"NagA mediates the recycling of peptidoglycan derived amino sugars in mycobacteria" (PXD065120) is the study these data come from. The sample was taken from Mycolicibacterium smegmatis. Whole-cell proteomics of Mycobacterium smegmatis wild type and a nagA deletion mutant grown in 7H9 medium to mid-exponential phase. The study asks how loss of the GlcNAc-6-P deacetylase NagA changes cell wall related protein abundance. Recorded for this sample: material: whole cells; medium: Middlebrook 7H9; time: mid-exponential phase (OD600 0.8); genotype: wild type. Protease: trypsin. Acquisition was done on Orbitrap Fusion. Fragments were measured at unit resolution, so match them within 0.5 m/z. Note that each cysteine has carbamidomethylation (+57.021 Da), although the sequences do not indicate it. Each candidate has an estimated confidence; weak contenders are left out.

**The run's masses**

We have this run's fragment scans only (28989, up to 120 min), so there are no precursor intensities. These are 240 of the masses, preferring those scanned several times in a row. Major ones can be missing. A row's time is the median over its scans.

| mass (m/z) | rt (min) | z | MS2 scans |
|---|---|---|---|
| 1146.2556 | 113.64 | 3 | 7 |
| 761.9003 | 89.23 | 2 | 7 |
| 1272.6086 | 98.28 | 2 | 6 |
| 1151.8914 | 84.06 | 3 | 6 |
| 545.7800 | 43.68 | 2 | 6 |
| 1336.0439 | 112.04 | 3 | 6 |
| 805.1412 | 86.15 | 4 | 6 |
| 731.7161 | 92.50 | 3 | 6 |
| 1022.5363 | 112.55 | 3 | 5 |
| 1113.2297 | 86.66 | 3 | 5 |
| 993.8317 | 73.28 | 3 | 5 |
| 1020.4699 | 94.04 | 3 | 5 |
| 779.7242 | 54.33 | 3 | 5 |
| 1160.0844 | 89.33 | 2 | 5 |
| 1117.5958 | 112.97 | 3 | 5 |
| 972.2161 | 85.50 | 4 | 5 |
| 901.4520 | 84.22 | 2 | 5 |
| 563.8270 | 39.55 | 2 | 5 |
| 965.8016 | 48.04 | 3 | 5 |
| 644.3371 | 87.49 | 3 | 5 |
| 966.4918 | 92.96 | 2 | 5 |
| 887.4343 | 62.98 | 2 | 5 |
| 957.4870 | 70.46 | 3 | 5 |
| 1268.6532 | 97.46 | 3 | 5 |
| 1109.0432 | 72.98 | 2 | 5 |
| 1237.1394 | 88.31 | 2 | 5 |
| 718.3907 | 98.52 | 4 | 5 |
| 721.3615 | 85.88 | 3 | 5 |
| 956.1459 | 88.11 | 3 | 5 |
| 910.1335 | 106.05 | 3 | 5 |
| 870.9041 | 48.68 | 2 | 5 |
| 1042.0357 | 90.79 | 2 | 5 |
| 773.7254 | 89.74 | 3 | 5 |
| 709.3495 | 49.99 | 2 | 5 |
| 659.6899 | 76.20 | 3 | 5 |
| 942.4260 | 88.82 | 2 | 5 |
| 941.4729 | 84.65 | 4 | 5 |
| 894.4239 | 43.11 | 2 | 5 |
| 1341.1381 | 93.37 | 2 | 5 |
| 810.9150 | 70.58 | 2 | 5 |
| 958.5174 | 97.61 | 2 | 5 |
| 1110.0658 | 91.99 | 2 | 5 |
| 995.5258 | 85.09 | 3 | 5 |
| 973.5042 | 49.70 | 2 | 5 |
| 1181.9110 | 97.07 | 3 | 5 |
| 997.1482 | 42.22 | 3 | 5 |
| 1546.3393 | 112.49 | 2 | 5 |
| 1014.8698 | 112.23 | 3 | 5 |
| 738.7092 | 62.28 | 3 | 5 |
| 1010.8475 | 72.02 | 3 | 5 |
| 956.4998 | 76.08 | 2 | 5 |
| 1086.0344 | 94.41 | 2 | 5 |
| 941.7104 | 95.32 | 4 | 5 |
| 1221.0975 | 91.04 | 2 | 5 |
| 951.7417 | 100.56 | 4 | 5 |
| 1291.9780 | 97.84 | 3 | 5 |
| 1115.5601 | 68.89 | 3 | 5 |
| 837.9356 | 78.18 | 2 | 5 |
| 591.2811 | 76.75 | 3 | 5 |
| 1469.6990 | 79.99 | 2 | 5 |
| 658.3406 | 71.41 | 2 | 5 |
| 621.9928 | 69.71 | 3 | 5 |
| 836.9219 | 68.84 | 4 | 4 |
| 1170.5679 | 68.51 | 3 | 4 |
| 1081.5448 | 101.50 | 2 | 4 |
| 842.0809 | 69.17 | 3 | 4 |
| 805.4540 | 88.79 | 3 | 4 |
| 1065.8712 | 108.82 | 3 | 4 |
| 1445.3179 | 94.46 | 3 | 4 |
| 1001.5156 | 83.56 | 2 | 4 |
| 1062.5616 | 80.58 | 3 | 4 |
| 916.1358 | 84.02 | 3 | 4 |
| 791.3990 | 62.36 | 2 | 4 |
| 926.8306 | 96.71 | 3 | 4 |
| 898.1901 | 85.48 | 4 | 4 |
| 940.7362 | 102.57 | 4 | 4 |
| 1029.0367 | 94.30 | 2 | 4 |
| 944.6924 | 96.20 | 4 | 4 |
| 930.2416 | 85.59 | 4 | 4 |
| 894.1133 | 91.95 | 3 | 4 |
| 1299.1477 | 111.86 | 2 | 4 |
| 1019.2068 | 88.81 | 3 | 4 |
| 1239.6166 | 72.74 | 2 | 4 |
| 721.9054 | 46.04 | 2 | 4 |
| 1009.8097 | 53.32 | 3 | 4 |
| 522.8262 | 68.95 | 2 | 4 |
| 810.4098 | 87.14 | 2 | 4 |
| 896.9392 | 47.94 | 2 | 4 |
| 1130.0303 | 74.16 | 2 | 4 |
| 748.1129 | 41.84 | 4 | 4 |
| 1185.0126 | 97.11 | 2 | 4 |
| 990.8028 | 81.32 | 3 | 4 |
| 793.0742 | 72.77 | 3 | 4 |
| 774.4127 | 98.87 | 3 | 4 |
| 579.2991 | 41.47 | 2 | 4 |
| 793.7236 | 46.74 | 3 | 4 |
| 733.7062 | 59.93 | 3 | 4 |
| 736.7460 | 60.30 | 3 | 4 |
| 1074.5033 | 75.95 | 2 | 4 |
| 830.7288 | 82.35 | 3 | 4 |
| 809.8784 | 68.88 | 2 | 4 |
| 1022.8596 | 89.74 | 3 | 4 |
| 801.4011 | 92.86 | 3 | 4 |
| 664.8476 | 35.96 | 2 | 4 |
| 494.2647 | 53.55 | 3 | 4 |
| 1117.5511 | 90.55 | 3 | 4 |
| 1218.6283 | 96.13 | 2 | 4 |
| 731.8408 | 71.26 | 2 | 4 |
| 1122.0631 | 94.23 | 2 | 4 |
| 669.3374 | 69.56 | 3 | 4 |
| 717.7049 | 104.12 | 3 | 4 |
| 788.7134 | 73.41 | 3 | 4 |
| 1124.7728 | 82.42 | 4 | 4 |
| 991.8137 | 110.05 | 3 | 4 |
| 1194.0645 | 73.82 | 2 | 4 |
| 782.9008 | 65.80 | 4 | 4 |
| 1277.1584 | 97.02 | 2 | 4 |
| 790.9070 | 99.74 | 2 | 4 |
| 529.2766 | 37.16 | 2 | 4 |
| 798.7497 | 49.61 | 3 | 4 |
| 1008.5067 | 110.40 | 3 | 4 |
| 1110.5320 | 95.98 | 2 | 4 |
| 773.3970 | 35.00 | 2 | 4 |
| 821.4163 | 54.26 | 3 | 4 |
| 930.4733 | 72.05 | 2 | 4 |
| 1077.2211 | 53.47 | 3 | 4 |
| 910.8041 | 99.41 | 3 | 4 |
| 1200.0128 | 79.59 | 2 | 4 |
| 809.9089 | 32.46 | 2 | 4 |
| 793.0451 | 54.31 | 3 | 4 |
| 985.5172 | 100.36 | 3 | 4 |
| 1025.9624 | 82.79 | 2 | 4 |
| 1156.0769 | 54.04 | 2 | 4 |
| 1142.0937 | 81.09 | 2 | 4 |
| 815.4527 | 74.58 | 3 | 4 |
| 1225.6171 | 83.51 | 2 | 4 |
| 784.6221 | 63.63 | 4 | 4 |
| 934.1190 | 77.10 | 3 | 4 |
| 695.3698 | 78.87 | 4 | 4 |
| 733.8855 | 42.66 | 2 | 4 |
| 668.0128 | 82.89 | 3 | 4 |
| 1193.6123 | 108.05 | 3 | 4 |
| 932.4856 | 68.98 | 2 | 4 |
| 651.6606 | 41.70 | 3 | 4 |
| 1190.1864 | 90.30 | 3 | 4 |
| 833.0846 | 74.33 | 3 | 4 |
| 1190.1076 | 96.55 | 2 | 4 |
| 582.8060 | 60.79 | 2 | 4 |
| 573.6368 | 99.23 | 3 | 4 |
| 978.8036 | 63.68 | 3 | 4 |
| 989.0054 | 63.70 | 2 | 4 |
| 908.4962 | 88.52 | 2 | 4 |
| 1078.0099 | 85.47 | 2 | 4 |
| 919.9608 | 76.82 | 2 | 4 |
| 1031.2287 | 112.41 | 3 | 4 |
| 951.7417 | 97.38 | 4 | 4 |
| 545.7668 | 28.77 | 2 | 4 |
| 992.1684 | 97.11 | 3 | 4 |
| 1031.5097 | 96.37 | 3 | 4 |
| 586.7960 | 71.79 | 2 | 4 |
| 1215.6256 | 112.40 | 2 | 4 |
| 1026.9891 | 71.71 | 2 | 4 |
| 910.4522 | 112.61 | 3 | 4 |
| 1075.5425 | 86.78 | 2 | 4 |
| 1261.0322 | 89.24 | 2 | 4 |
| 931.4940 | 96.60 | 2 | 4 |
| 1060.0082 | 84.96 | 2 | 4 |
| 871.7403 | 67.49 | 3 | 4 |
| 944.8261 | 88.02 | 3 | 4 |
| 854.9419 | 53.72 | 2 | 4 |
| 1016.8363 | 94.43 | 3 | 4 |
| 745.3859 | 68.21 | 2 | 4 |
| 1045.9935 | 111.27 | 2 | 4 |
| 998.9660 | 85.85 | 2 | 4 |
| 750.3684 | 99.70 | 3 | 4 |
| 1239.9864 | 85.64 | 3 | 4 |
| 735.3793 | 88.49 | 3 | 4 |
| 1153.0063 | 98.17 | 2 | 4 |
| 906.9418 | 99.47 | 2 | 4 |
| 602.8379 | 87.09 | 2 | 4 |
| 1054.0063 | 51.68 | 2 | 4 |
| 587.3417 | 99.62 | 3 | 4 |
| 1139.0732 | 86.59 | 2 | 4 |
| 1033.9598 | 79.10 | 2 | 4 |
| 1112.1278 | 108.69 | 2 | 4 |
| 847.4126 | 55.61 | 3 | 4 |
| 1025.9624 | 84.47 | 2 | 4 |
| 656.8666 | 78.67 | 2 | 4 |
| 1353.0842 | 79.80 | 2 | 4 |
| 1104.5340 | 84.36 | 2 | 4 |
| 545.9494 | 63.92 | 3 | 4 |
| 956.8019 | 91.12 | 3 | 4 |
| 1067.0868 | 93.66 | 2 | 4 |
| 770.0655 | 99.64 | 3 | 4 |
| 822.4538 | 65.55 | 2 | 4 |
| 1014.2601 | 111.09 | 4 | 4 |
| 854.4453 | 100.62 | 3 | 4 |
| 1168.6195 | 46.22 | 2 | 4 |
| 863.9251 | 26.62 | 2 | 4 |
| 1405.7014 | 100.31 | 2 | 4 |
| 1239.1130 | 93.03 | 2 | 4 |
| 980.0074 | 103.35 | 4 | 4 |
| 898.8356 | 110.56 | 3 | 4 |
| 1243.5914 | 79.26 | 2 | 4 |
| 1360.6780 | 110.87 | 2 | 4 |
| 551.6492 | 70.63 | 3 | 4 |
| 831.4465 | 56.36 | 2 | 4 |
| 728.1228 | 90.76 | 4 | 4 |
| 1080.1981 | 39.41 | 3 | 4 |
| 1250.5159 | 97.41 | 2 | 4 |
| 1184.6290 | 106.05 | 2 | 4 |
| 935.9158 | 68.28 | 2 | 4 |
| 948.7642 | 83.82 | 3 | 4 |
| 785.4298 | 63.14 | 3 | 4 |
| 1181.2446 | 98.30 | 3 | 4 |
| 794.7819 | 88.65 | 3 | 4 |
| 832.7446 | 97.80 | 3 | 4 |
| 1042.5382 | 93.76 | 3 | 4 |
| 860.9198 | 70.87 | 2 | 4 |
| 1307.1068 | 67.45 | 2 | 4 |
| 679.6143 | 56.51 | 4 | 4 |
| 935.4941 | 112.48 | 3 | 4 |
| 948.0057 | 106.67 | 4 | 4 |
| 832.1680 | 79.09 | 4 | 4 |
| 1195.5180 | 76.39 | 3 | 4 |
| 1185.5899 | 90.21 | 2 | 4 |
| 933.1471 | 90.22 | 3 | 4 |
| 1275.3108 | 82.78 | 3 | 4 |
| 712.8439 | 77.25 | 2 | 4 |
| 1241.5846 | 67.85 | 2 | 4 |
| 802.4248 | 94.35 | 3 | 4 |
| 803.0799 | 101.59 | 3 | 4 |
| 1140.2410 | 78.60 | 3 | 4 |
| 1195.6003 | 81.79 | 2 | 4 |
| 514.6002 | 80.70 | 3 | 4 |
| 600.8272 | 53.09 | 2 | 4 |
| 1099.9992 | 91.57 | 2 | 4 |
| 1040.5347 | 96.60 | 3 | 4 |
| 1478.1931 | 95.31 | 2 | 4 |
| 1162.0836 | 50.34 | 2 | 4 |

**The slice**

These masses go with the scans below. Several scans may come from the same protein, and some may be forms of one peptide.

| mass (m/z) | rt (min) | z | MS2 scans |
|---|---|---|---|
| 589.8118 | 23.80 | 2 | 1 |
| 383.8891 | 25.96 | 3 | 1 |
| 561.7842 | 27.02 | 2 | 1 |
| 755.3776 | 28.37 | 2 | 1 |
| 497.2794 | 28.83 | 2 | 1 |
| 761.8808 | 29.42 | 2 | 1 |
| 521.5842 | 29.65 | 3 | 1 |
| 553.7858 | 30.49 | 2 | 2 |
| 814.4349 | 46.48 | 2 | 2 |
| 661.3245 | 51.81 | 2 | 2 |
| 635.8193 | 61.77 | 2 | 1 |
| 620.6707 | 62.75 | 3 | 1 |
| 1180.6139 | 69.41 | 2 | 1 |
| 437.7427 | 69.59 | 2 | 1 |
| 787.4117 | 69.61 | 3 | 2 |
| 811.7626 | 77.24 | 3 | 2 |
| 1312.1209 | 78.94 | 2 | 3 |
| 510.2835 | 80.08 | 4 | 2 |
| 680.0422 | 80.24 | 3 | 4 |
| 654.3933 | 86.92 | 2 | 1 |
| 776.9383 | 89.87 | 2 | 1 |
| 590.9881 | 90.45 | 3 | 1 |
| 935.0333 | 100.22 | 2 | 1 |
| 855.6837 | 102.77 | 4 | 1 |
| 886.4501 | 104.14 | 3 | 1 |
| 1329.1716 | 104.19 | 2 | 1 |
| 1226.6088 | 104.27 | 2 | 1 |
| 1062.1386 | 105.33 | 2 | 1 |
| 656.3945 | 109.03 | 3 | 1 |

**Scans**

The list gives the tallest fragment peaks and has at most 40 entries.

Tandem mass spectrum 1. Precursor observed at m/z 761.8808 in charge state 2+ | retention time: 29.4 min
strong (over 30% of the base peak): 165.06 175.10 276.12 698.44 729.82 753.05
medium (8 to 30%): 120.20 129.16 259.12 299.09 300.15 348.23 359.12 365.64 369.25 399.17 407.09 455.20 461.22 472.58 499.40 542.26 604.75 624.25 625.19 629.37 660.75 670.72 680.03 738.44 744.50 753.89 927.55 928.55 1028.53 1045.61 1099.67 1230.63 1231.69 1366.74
Sequence: FQMATGQLSNNRR, 90%
What each peak is: y(1) 175.10, b(2)-NH3 259.12, b(2) 276.12, b(3) 407.09, b(4)-NH3 461.22, y(4)-NH3 542.26, y(11) 2+ 624.25, y(5)-NH3 629.37, precursor-H2O 2+ 753.05, y(8)-NH3 927.55, y(8)-NH3 iso1 928.55, y(9)-NH3 1028.53, y(9) 1045.61, y(11)-NH3 1230.63, y(11)-NH3 iso1 1231.69

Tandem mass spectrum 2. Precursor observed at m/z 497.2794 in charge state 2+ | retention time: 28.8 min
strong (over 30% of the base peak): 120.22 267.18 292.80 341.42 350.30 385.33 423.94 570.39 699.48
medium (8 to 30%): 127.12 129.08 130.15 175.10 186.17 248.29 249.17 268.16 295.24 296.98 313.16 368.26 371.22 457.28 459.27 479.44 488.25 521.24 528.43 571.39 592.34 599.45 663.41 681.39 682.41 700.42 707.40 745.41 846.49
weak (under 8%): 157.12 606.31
Sequence: FFEGKPIR, 99%
What each peak is: y(1)-H2O 157.12, y(1) 175.10, a(2) 267.18, b(2) 295.24, y(6)-H2O 2+ 341.42, y(6) 2+ 350.30, y(3)-NH3 368.26, y(3) 385.33, y(7) 2+ 423.94, precursor-H2O 2+ 488.25, y(5) 570.39, y(5) iso1 571.39, b(5)-NH3 592.34, y(6)-H2O 681.39, y(6)-NH3 682.41, y(6) 699.48, y(6) iso1 700.42, y(7) 846.49

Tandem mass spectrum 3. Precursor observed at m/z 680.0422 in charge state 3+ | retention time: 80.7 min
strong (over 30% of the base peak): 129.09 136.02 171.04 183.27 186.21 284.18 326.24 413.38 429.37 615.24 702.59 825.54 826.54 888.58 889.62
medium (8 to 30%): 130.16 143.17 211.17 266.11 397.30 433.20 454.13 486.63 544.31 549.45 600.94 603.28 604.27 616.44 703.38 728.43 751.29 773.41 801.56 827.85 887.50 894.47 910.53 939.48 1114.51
Sequence: VAEKWADSLGGVPLAFIHK, 99%
What each peak is: y(1)-H2O 129.09, a(2) 143.17, b(2) 171.04, y(2)-H2O 266.11, y(2) 284.18, y(3) 397.30, y(7) 2+ 413.38, y(4) 544.31, y(5) 615.24, y(6) 728.43, y(7) 825.54, y(7) iso1 826.54, b(8) 887.50, b(11) 1114.51

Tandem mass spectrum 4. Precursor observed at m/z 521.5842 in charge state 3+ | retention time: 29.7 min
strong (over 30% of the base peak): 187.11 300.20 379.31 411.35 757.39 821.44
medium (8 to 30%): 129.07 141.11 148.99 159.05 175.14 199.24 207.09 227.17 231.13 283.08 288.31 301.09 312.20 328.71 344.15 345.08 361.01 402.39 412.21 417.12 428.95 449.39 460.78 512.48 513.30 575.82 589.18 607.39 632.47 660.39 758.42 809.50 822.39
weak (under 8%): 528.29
Sequence: GELIDDVPGM(ox)AHHR, 99%
What each peak is: a(2) 159.05, y(1) 175.14, b(2) 187.11, b(3) 300.20, y(2) 312.20, y(7) 2+ 411.35, y(8) 2+ 460.78, b(10)-H2O 2+ 513.30, b(5) 528.29, y(10) 2+ 575.82, y(11) 2+ 632.47, y(7) 821.44, y(7) iso1 822.39

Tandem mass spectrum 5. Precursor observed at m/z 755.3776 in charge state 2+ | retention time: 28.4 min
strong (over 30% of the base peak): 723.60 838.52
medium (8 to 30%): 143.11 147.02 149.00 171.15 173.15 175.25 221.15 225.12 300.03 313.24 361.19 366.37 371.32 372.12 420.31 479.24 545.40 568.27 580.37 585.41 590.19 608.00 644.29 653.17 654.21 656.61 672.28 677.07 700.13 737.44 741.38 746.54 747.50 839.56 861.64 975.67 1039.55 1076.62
Sequence: GM(ox)TQTHPGVPEALR, 99%
What each peak is: y(1) 175.25, y(7) 2+ 371.32, y(5)-NH3 568.27, y(5) 585.41, a(6) 644.29, b(6) 672.28, y(7) 741.38, precursor-H2O 2+ 746.54, y(8) 838.52, y(8) iso1 839.56, y(9) 975.67, y(10) 1076.62

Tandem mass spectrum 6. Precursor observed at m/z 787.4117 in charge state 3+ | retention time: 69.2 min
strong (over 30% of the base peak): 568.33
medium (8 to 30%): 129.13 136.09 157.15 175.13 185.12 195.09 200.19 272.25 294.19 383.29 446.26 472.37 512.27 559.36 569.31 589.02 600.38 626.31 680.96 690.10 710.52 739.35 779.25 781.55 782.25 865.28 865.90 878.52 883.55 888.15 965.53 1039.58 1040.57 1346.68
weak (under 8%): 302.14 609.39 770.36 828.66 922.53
Sequence: EDGAKDVIIAATHGVLSDPAPQR, 99%
What each peak is: y(1)-H2O 157.15, y(1) 175.13, b(3) 302.14, y(3)-NH3 383.29, y(5) 568.33, y(5) iso1 569.31, y(11) 2+ 589.02, b(14)-H2O 2+ or b(21)-H2O 3+ 680.96, b(14) 2+ 690.10, y(14) 2+ 710.52, b(15) 2+ 739.35, y(7) 770.36, precursor-H2O 3+ 781.55, b(8) 828.66, y(8) 883.55, b(18)-H2O 2+ 888.15, y(9)-NH3 965.53, y(10) 1039.58, y(10) iso1 1040.57

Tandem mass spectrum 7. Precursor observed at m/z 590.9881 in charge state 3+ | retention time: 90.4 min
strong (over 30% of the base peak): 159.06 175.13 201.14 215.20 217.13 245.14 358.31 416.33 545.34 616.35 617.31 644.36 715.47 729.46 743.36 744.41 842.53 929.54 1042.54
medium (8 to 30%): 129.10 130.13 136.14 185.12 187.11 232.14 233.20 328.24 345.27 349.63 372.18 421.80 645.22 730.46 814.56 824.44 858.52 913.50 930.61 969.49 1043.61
Sequence: FRPENVVAELAEAGLR, 99%
What each peak is: y(1) 175.13, b(3) 2+ 201.14, y(3)-NH3 328.24, y(3) 345.27, b(6) 2+ 372.18, y(4) 416.33, b(7) 2+ 421.80, y(5) 545.34, y(6) 616.35, y(6) iso1 617.31, b(5) 644.36, b(5) iso1 645.22, y(7) 729.46, b(6) 743.36, b(6) iso1 744.41, a(7) 814.56, b(7)-H2O 824.44, b(7) 842.53, y(8) 858.52, b(8) 913.50, y(9) 929.54, y(9) iso1 930.61, b(9) 1042.54, b(9) iso1 1043.61

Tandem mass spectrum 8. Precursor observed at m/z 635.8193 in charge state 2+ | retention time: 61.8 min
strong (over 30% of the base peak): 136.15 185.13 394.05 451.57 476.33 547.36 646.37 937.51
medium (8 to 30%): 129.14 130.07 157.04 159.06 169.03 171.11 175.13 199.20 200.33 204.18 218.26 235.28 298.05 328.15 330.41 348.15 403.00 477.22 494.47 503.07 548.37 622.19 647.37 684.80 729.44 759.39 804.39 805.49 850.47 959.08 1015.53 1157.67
Sequence: LGYSIDFEQAK, 99%
What each peak is: y(1)-H2O 129.14, imm. Y 136.15, b(2) 171.11, y(2) 218.26, y(3)-H2O 328.15, y(7) 850.47, y(8) 937.51, y(10) 1157.67

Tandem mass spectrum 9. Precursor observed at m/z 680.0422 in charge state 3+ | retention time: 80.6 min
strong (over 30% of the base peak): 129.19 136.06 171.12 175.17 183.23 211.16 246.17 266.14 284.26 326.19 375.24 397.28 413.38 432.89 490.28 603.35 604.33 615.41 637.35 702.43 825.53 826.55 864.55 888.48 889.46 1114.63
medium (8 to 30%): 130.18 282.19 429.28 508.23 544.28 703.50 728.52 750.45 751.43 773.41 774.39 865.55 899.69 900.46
The same precursor as scan 3 and at about the same time. The peaks in common include scan 3's b(11), y(2), y(3), y(4), y(5), y(6), y(7) and y(7) 2+.
Sequence: VAEKWADSLGGVPLAFIHK, 90%
What each peak is: y(1)-H2O 129.19, b(2) 171.12, y(2)-H2O 266.14, b(3)-H2O 282.19, y(2) 284.26, y(3) 397.28, y(7) 2+ 413.38, y(4) 544.28, y(5) 615.41, y(6) 728.52, y(7) 825.53, y(7) iso1 826.55, b(11) 1114.63

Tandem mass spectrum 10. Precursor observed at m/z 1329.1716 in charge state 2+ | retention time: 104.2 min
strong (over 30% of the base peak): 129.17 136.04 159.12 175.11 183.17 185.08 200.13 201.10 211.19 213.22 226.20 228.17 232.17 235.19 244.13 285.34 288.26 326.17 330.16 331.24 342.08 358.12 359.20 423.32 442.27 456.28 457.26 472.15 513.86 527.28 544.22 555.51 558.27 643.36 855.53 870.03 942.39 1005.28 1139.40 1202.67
Sequence: INLDEIDGYVWHAYLPTISPGQR, 90%
What each peak is: imm. Y 136.04, imm. W 159.12, y(1) 175.11, a(2) 200.13, b(2) 228.17, b(4) 456.28, y(4) 457.26, y(5) 544.22, y(8) 855.53, y(11) 1202.67

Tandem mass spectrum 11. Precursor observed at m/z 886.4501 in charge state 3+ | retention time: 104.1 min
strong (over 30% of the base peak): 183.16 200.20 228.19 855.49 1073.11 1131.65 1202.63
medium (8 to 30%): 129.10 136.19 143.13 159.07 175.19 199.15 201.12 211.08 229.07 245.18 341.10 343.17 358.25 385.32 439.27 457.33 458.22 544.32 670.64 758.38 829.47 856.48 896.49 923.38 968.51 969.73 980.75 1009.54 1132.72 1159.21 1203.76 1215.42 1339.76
The same neutral mass as scan 10, in a different charge state and at about the same time. Shared peaks include that scan's b(2), y(1), y(4), y(5), y(8) and y(11).
Sequence: INLDEIDGYVWHAYLPTISPGQR, 99%
What each peak is: imm. Y 136.19, imm. W 159.07, y(1) 175.19, a(2) 200.20, b(2)-NH3 211.08, b(2) 228.19, b(3) 341.10, y(3)-NH3 343.17, b(4)-NH3 or y(4)-H2O 439.27, y(4) 457.33, y(5) 544.32, y(12) 2+ 670.64, y(7) 758.38, y(8) 855.49, y(8) iso1 856.48, y(16) 2+ 923.38, y(9) 968.51, y(17) 2+ 980.75, y(10) 1131.65, y(10) iso1 1132.72, y(20) 2+ 1159.21, y(11) 1202.63, y(11) iso1 1203.76, y(12) 1339.76

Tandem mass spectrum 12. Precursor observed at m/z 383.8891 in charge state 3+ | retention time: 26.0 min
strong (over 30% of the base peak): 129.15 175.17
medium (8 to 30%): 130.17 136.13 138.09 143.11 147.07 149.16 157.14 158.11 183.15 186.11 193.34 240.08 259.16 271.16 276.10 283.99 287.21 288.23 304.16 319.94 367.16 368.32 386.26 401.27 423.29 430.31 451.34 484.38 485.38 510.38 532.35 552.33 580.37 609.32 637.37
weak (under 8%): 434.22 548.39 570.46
Against scan 2, this peptide measures about 156.10 Da heavier. Shared peaks include scan 2's y(1) and y(5). Moved by the same mass: scan 2's b(2) to 451.34 (b(3) here).
Sequence: RFFEGKPIR, 99%
What each peak is: a(1) 129.15, y(1)-H2O 157.14, y(1) 175.17, y(3) 2+ 193.34, b(2)-NH3 287.21, y(2) 288.23, b(2) 304.16, y(3)-NH3 368.32, b(3)-NH3 434.22, b(3) 451.34, y(5) 570.46, b(4) 580.37, b(5) 637.37

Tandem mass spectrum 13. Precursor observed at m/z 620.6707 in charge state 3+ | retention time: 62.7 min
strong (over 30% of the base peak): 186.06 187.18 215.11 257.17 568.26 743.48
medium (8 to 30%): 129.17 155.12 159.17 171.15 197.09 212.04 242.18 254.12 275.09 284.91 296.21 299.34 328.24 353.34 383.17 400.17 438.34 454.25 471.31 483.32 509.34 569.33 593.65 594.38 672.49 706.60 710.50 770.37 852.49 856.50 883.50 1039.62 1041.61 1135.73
Compared with scan 6, this peptide measures about 500.22 Da lighter. Shared peaks include scan 6's y(5), y(7), y(8), y(10) and y(14) 2+. Moved by the same mass: scan 6's b(8) to 328.24 (b(3) here).
Sequence: DVIIAATHGVLSDPAPQR, 99%
What each peak is: a(2) 187.18, b(2)-H2O 197.09, b(2) 215.11, y(5) 2+ 284.91, b(3) 328.24, y(3)-NH3 383.17, y(3) 400.17, y(4)-NH3 454.25, y(4) 471.31, y(5) 568.26, y(5) iso1 569.33, y(14) 2+ 710.50, y(7) 770.37, y(8) 883.50, y(10) 1039.62

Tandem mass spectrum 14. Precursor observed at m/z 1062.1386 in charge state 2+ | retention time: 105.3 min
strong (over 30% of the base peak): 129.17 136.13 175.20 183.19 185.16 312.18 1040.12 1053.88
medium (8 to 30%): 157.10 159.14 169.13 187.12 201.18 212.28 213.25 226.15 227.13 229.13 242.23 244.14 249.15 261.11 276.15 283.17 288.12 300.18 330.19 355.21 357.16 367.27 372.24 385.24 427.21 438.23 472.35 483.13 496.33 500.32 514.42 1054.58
Sequence: unassigned

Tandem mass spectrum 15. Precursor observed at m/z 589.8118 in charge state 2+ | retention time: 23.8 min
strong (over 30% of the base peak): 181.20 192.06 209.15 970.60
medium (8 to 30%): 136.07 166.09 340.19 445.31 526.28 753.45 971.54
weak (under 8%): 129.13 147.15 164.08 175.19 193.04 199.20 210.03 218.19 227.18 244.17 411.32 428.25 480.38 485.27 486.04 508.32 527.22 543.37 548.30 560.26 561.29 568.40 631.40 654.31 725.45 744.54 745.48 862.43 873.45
Sequence: AHPELADQVAK, 99%
What each peak is: y(1)-H2O 129.13, y(1) 147.15, a(2) 181.20, b(2) 209.15, y(2) 218.19, y(4) 445.31, y(9) 2+ 486.04, y(5)-NH3 543.37, b(5) 548.30, y(5) 560.26, y(6) 631.40, y(7) 744.54, y(7) iso1 745.48, b(8) 862.43, y(8) 873.45, y(9) 970.60, y(9) iso1 971.54

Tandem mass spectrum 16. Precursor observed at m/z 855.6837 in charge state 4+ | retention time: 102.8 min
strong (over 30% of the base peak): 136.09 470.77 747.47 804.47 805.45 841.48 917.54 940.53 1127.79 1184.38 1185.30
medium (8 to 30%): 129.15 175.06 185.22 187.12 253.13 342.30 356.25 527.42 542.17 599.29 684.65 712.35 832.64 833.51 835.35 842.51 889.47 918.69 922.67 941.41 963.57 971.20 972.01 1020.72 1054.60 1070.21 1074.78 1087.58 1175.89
Sequence: AFHDAGIEVILDVVYNHTAEGNHLGPTINFR, 99%
What each peak is: imm. Y 136.09, y(1) 175.06, b(3) 356.25, b(9) 2+ 470.77, b(10) 2+ 527.42, b(5) 542.17, b(6) 599.29, b(7) 712.35, y(6) 747.47, y(7) 804.47, y(7) iso1 805.45, y(15) 2+ 832.64, b(23) 3+ 835.35, b(8) 841.48, b(8) iso1 842.51, y(16) 2+ 889.47, y(8) 917.54, y(8) iso1 918.69, b(9) 940.53, b(9) iso1 941.41, y(17) 2+ 971.20, y(18) 2+ 1020.72, y(9) 1054.60, y(19) 2+ 1070.21, y(20) 2+ 1127.79, y(21) 2+ 1184.38

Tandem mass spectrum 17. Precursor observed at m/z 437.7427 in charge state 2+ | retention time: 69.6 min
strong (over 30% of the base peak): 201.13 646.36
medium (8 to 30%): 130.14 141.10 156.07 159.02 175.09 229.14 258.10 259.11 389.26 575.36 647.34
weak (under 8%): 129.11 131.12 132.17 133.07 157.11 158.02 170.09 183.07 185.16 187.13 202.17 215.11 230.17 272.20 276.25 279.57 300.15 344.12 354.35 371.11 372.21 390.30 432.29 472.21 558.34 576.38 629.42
Sequence: DIAWLTR, 99%
What each peak is: y(1)-NH3 158.02, imm. W 159.02, y(1) 175.09, a(2) 201.13, b(2) 229.14, y(2)-H2O 258.10, a(3) 272.20, y(2) 276.25, b(3) 300.15, y(3)-NH3 372.21, y(3) 389.26, y(3) iso1 390.30, y(4)-NH3 558.34, y(4) 575.36, y(4) iso1 576.38, y(5)-NH3 629.42, y(5) 646.36, y(5) iso1 647.34

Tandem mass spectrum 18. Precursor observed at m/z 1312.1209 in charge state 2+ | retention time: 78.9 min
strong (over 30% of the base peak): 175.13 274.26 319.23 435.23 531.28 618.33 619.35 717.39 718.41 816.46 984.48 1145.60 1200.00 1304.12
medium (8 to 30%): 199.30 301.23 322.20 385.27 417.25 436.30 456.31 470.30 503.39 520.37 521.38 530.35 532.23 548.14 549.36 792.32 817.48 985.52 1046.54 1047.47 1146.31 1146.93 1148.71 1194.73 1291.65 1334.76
Sequence: LLTGYIGEHYADEDMVVVSPDSGR, 99%
What each peak is: y(1) 175.13, a(2) 199.30, y(3)-H2O 301.23, y(3) 319.23, b(4) 385.27, y(4)-NH3 417.25, a(5) 520.37, b(5)-H2O 530.35, y(5) 531.28, y(5) iso1 532.23, y(6) 618.33, y(6) iso1 619.35, y(7) 717.39, y(8) 816.46, b(9) 984.48, y(10) 1046.54, y(10) iso1 1047.47, y(21) 2+ 1148.71

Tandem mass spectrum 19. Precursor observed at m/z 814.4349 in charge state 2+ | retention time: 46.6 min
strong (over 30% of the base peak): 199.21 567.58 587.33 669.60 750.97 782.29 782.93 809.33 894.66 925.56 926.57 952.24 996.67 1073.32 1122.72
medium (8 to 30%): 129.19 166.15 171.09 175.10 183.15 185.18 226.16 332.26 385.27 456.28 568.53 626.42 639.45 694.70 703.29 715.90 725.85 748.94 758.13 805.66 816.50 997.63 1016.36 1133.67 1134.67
Sequence: IAM(ox)YHALGEAVAPIR, 99%
What each peak is: y(1) 175.10, b(2) 185.18, b(3) 332.26, y(3) 385.27, y(4) 456.28, y(11) 2+ 567.58, y(6) 626.42, b(6) 703.29, y(14)-H2O 2+ 748.94, y(14) 2+ 758.13, precursor-H2O 2+ 805.66, b(7) 816.50, y(9) 925.56, y(9) iso1 926.57, y(10) 996.67, y(10) iso1 997.63, b(10) 1073.32, y(11) 1133.67, y(11) iso1 1134.67

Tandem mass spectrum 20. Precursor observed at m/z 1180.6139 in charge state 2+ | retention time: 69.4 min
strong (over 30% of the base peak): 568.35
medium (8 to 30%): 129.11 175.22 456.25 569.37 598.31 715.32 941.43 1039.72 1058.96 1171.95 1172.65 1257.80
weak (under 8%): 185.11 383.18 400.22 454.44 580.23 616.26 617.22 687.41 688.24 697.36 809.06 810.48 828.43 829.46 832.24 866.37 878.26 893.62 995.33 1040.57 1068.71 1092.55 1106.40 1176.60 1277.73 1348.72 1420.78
The same neutral mass as scan 6, at another charge and at about the same time. Shared peaks include scan 6's b(8), y(1), y(5) and y(10).
Sequence: EDGAKDVIIAATHGVLSDPAPQR, 99%
What each peak is: y(1) 175.22, y(3)-NH3 383.18, y(3) 400.22, y(5) 568.35, y(5) iso1 569.37, b(6)-H2O 598.31, b(6) 616.26, a(7) 687.41, b(7)-H2O 697.36, b(7) 715.32, b(8)-H2O 810.48, b(8) 828.43, y(8)-NH3 866.37, b(9) 941.43, y(10) 1039.72, y(10) iso1 1040.57, y(21) 2+ 1058.96, precursor-H2O 2+ 1171.95, y(11) 1176.60, y(12) 1277.73, y(13) 1348.72

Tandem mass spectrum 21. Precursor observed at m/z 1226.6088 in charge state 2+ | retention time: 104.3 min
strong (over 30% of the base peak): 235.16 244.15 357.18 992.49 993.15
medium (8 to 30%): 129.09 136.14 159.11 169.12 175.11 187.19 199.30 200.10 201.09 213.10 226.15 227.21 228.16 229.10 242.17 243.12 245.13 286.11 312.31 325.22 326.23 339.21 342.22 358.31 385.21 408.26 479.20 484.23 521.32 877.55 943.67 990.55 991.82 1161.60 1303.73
Sequence: DQILPHEDSDAAAVLEQVFAQR, 90%
What each peak is: y(1) 175.11, b(2)-H2O 226.15, b(2) 244.15, y(2)-NH3 286.11, b(3)-H2O 339.21, b(3) 357.18, b(3) iso1 358.31, y(4) 521.32, y(7) 877.55, y(17) 2+ 943.67, y(8) 990.55

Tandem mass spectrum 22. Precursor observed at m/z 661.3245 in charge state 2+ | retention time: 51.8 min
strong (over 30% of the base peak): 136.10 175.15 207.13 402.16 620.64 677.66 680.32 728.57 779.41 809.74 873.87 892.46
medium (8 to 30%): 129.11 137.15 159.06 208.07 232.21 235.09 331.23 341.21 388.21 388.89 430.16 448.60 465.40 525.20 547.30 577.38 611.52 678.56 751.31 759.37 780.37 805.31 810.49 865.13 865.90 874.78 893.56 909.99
Sequence: TGDGVLVTMTDGR, 99%
What each peak is: b(2) 159.06, y(1) 175.15, y(2) 232.21, b(4) 331.23, b(5) 430.16, b(6)-H2O or y(10) 2+ 525.20, y(6) 680.32, y(7) 779.41, y(7) iso1 780.37, y(8) 892.46, y(8) iso1 893.56

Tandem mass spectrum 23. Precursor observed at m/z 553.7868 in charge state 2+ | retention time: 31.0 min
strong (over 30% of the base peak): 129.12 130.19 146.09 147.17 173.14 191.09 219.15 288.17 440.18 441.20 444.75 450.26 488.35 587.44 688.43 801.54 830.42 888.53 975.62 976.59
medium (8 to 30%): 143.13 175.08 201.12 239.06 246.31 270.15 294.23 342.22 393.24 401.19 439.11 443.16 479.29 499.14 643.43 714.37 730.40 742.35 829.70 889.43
Sequence: MSSLTHGFVK, 99%
What each peak is: y(1)-H2O 129.12, a(2) 191.09, b(2)-H2O 201.12, b(2) 219.15, y(2) 246.31, b(3)-H2O 288.17, y(5) 2+ 294.23, y(3) 393.24, b(4)-H2O or y(7) 2+ 401.19, y(8) 2+ 444.75, y(4) 450.26, y(9)-H2O 2+ 479.29, y(9) 2+ 488.35, y(5) 587.44, y(6) 688.43, b(7) 714.37, y(7) 801.54, y(8) 888.53, y(8) iso1 889.43, y(9) 975.62, y(9) iso1 976.59

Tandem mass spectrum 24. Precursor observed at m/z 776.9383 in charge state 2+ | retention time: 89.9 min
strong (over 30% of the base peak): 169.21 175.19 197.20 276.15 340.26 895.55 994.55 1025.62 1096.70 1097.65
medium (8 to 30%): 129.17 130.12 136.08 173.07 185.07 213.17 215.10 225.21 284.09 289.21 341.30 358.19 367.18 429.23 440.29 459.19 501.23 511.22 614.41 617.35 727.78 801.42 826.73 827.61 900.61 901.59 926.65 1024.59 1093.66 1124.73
Sequence: ELDVPVVAISQLNR, 99%
What each peak is: y(1) 175.19, a(2) 215.10, b(2)-H2O 225.21, y(2) 289.21, b(3)-H2O 340.26, b(3) 358.19, a(4) 429.23, b(4)-NH3 440.29, y(5) 617.35, y(7) 801.42, y(8) 900.61, y(10) 1096.70, y(10) iso1 1097.65

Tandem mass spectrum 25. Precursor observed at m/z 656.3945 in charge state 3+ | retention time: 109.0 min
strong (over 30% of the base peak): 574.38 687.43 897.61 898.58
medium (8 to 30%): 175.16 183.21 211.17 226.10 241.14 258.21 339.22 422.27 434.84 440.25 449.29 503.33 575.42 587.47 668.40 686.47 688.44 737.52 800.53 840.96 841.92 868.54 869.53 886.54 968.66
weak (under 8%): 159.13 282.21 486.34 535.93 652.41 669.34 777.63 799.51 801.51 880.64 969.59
Sequence: FPQLTVLSIAPLLANTIR, 99%
What each peak is: y(1) 175.16, y(8) 2+ 449.29, y(4) 503.33, b(10) 2+ 535.93, y(5) 574.38, y(5) iso1 575.42, b(5) 587.47, b(6)-H2O 668.40, b(6)-H2O iso1 669.34, b(6) 686.47, y(6) 687.43, y(6) iso1 688.44, b(7) 799.51, y(7) 800.53, y(7) iso1 801.51, b(16) 2+ 840.96, b(8)-H2O 868.54, y(8)-NH3 880.64, b(8) 886.54, y(8) 897.61, y(8) iso1 898.58, y(9) 968.66, y(9) iso1 969.59

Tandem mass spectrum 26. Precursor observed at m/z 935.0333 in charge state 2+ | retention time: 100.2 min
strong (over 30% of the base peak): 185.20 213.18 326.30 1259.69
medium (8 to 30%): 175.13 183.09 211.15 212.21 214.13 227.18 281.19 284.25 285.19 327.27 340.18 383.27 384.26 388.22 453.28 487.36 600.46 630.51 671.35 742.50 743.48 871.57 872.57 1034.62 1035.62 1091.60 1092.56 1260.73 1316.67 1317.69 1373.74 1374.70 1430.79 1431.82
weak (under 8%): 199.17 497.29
Sequence: IVILGGGPAGYEAALVAAAR, 99%
What each peak is: y(1) 175.13, a(2) 185.20, b(2) 213.18, b(3) 326.30, y(4) 388.22, y(5) 487.36, y(6) 600.46, y(13) 2+ 630.51, y(7) 671.35, y(8) 742.50, y(8) iso1 743.48, y(9) 871.57, y(9) iso1 872.57, y(10) 1034.62, y(10) iso1 1035.62, y(11) 1091.60, y(11) iso1 1092.56, y(13) 1259.69, y(13) iso1 1260.73, y(14) 1316.67, y(14) iso1 1317.69, y(15) 1373.74, y(15) iso1 1374.70, y(16) 1430.79, y(16) iso1 1431.82

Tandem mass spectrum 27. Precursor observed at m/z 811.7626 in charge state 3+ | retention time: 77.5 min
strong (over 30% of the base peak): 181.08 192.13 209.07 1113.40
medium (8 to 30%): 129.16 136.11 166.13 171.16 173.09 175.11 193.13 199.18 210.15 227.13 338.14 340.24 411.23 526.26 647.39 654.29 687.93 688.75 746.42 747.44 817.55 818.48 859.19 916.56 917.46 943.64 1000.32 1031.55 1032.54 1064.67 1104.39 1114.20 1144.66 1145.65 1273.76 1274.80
Sequence: AHPELADQVAKELDVAVTAQTAR, 99%
What each peak is: y(1) 175.11, a(2) 181.08, b(2)-NH3 192.13, b(2) 209.07, y(6) 647.39, y(7) 746.42, y(7) iso1 747.44, y(8) 817.55, y(8) iso1 818.48, y(9) 916.56, y(9) iso1 917.46, y(18) 2+ 943.64, y(19) 2+ 1000.32, y(10) 1031.55, b(10) 1032.54, y(20) 2+ 1064.67, y(21) 2+ 1113.40, y(11) 1144.66, y(11) iso1 1145.65, y(12) 1273.76, y(12) iso1 1274.80

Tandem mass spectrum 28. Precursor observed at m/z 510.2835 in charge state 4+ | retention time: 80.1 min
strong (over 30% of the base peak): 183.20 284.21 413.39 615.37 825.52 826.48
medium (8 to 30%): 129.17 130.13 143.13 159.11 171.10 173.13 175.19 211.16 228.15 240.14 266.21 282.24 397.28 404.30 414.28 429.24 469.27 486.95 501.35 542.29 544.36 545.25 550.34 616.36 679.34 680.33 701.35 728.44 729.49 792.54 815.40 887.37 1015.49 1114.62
The same neutral mass as scan 3, at another charge. Shared peaks include that scan's b(11), y(2), y(3), y(4), y(5), y(6), y(7) and y(7) 2+.
Sequence: VAEKWADSLGGVPLAFIHK, 99%
What each peak is: y(1)-H2O 129.17, a(2) 143.13, imm. W 159.11, b(2) 171.10, y(2)-H2O 266.21, b(3)-H2O 282.24, y(2) 284.21, y(3) 397.28, y(7) 2+ 413.39, y(4) 544.36, y(4) iso1 545.25, y(5) 615.37, y(5) iso1 616.36, y(6) 728.44, y(6) iso1 729.49, y(7) 825.52, y(7) iso1 826.48, b(8) 887.37, b(11) 1114.62

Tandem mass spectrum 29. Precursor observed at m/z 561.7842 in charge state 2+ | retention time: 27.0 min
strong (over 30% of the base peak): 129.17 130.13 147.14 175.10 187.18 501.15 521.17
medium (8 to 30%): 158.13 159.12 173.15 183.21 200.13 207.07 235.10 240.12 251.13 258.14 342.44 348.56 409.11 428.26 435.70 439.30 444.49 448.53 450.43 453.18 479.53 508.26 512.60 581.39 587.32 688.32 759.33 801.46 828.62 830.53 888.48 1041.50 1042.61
Compared with scan 23, this peptide measures about 15.99 Da heavier. Shared peaks include scan 23's y(5), y(6), y(7) and y(8). Shifted by that mass: that scan's b(2) to 235.10.
Sequence: M(ox)SSLTHGFVK, 99%
What each peak is: y(1)-H2O 129.17, y(1) 147.14, a(2) 207.07, b(2) 235.10, b(8) 2+ 439.30, a(5) 508.26, y(5) 587.32, y(6) 688.32, y(7) 801.46, y(8) 888.48

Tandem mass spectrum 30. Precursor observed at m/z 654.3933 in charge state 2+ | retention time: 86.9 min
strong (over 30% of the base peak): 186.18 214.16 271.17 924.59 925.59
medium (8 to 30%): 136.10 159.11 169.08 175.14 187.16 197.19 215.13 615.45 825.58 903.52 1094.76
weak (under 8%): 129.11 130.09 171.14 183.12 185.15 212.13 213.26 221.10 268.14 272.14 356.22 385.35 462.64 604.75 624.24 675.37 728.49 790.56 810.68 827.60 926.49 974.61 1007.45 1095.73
Sequence: NVGIPVLGVNLGR, 99%
What each peak is: y(1) 175.14, a(2) 186.18, b(2)-NH3 197.19, b(2) 214.16, b(3) 271.17, a(4) 356.22, y(6) 615.45, b(7)-H2O 675.37, y(7) 728.49, y(8) 827.60, y(9) 924.59, y(9) iso1 925.59, y(11) 1094.76, y(11) iso1 1095.73

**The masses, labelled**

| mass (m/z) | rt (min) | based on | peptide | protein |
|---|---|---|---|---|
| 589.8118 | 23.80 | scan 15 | AHPELADQVAK | prs |
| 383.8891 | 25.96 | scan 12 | RFFEGKPIR | glgX |
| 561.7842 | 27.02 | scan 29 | M(ox)SSLTHGFVK | NAD(P)H dehydrogenase (quinone) (A0QT69) |
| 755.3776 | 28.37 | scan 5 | GM(ox)TQTHPGVPEALR | glgX |
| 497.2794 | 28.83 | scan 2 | FFEGKPIR | glgX |
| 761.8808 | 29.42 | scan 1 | FQMATGQLSNNRR | rpmC |
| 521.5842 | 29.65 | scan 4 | GELIDDVPGM(ox)AHHR | NAD(P)H dehydrogenase (quinone) (A0QT69) |
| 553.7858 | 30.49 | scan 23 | MSSLTHGFVK | NAD(P)H dehydrogenase (quinone) (A0QT69) |
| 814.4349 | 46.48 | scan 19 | IAM(ox)YHALGEAVAPIR | NAD(P)H dehydrogenase (quinone) (A0QT69) |
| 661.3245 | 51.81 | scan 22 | TGDGVLVTMTDGR | NAD(P)H dehydrogenase (quinone) (A0QT69) |
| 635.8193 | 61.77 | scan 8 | LGYSIDFEQAK | NAD(P)H dehydrogenase (quinone) (A0QT69) |
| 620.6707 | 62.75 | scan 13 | DVIIAATHGVLSDPAPQR | prs |
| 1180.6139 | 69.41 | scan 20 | EDGAKDVIIAATHGVLSDPAPQR | prs |
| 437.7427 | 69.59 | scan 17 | DIAWLTR | glgX |
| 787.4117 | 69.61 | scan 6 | EDGAKDVIIAATHGVLSDPAPQR | prs |
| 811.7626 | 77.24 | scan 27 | AHPELADQVAKELDVAVTAQTAR | prs |
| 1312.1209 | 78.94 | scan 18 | LLTGYIGEHYADEDMVVVSPDSGR | prs |
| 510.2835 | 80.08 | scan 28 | VAEKWADSLGGVPLAFIHK | prs |
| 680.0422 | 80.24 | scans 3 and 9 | VAEKWADSLGGVPLAFIHK | prs |
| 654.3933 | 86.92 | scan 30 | NVGIPVLGVNLGR | ppnK |
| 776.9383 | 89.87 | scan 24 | ELDVPVVAISQLNR | dnaB |
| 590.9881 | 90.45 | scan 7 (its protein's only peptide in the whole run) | FRPENVVAELAEAGLR | egtD (rests on one peptide) |
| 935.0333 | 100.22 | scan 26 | IVILGGGPAGYEAALVAAAR | NAD(P)H dehydrogenase (quinone) (A0QT69) |
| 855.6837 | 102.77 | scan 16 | AFHDAGIEVILDVVYNHTAEGNHLGPTINFR | glgX |
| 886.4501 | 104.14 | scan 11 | INLDEIDGYVWHAYLPTISPGQR | glgX |
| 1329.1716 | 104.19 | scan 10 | INLDEIDGYVWHAYLPTISPGQR | glgX |
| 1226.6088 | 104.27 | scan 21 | DQILPHEDSDAAAVLEQVFAQR | NAD(P)H dehydrogenase (quinone) (A0QT69) |
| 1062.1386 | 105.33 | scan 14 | unlabelled | - |
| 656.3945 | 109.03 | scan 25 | FPQLTVLSIAPLLANTIR | prs |

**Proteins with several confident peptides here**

- Scans 2, 5, 10, 11, 12, 16 and 17: 6 peptides of Glycogen debranching enzyme GlgX (glgX, A0QX62). These scans cover residues 58-80, 179-192, 271-301, 594-602 and 609-615 of its 718 residues.
- Scans 3, 6, 9, 13, 15, 18, 20, 25, 27 and 28: 7 peptides of Ribose-phosphate pyrophosphokinase (prs, I7FK71). These scans cover residues 19-41, 158-181, 184-202, 248-270 and 293-310 of its 326 residues.
- Scans 4, 8, 19, 21, 22, 23, 26 and 29: 7 peptides of NAD(P)H dehydrogenase (quinone) (MSMEG_1735, A0QT69). These scans cover residues 5-24, 70-80, 117-130, 215-236, 252-264, 334-348 and 394-403 of its 471 residues.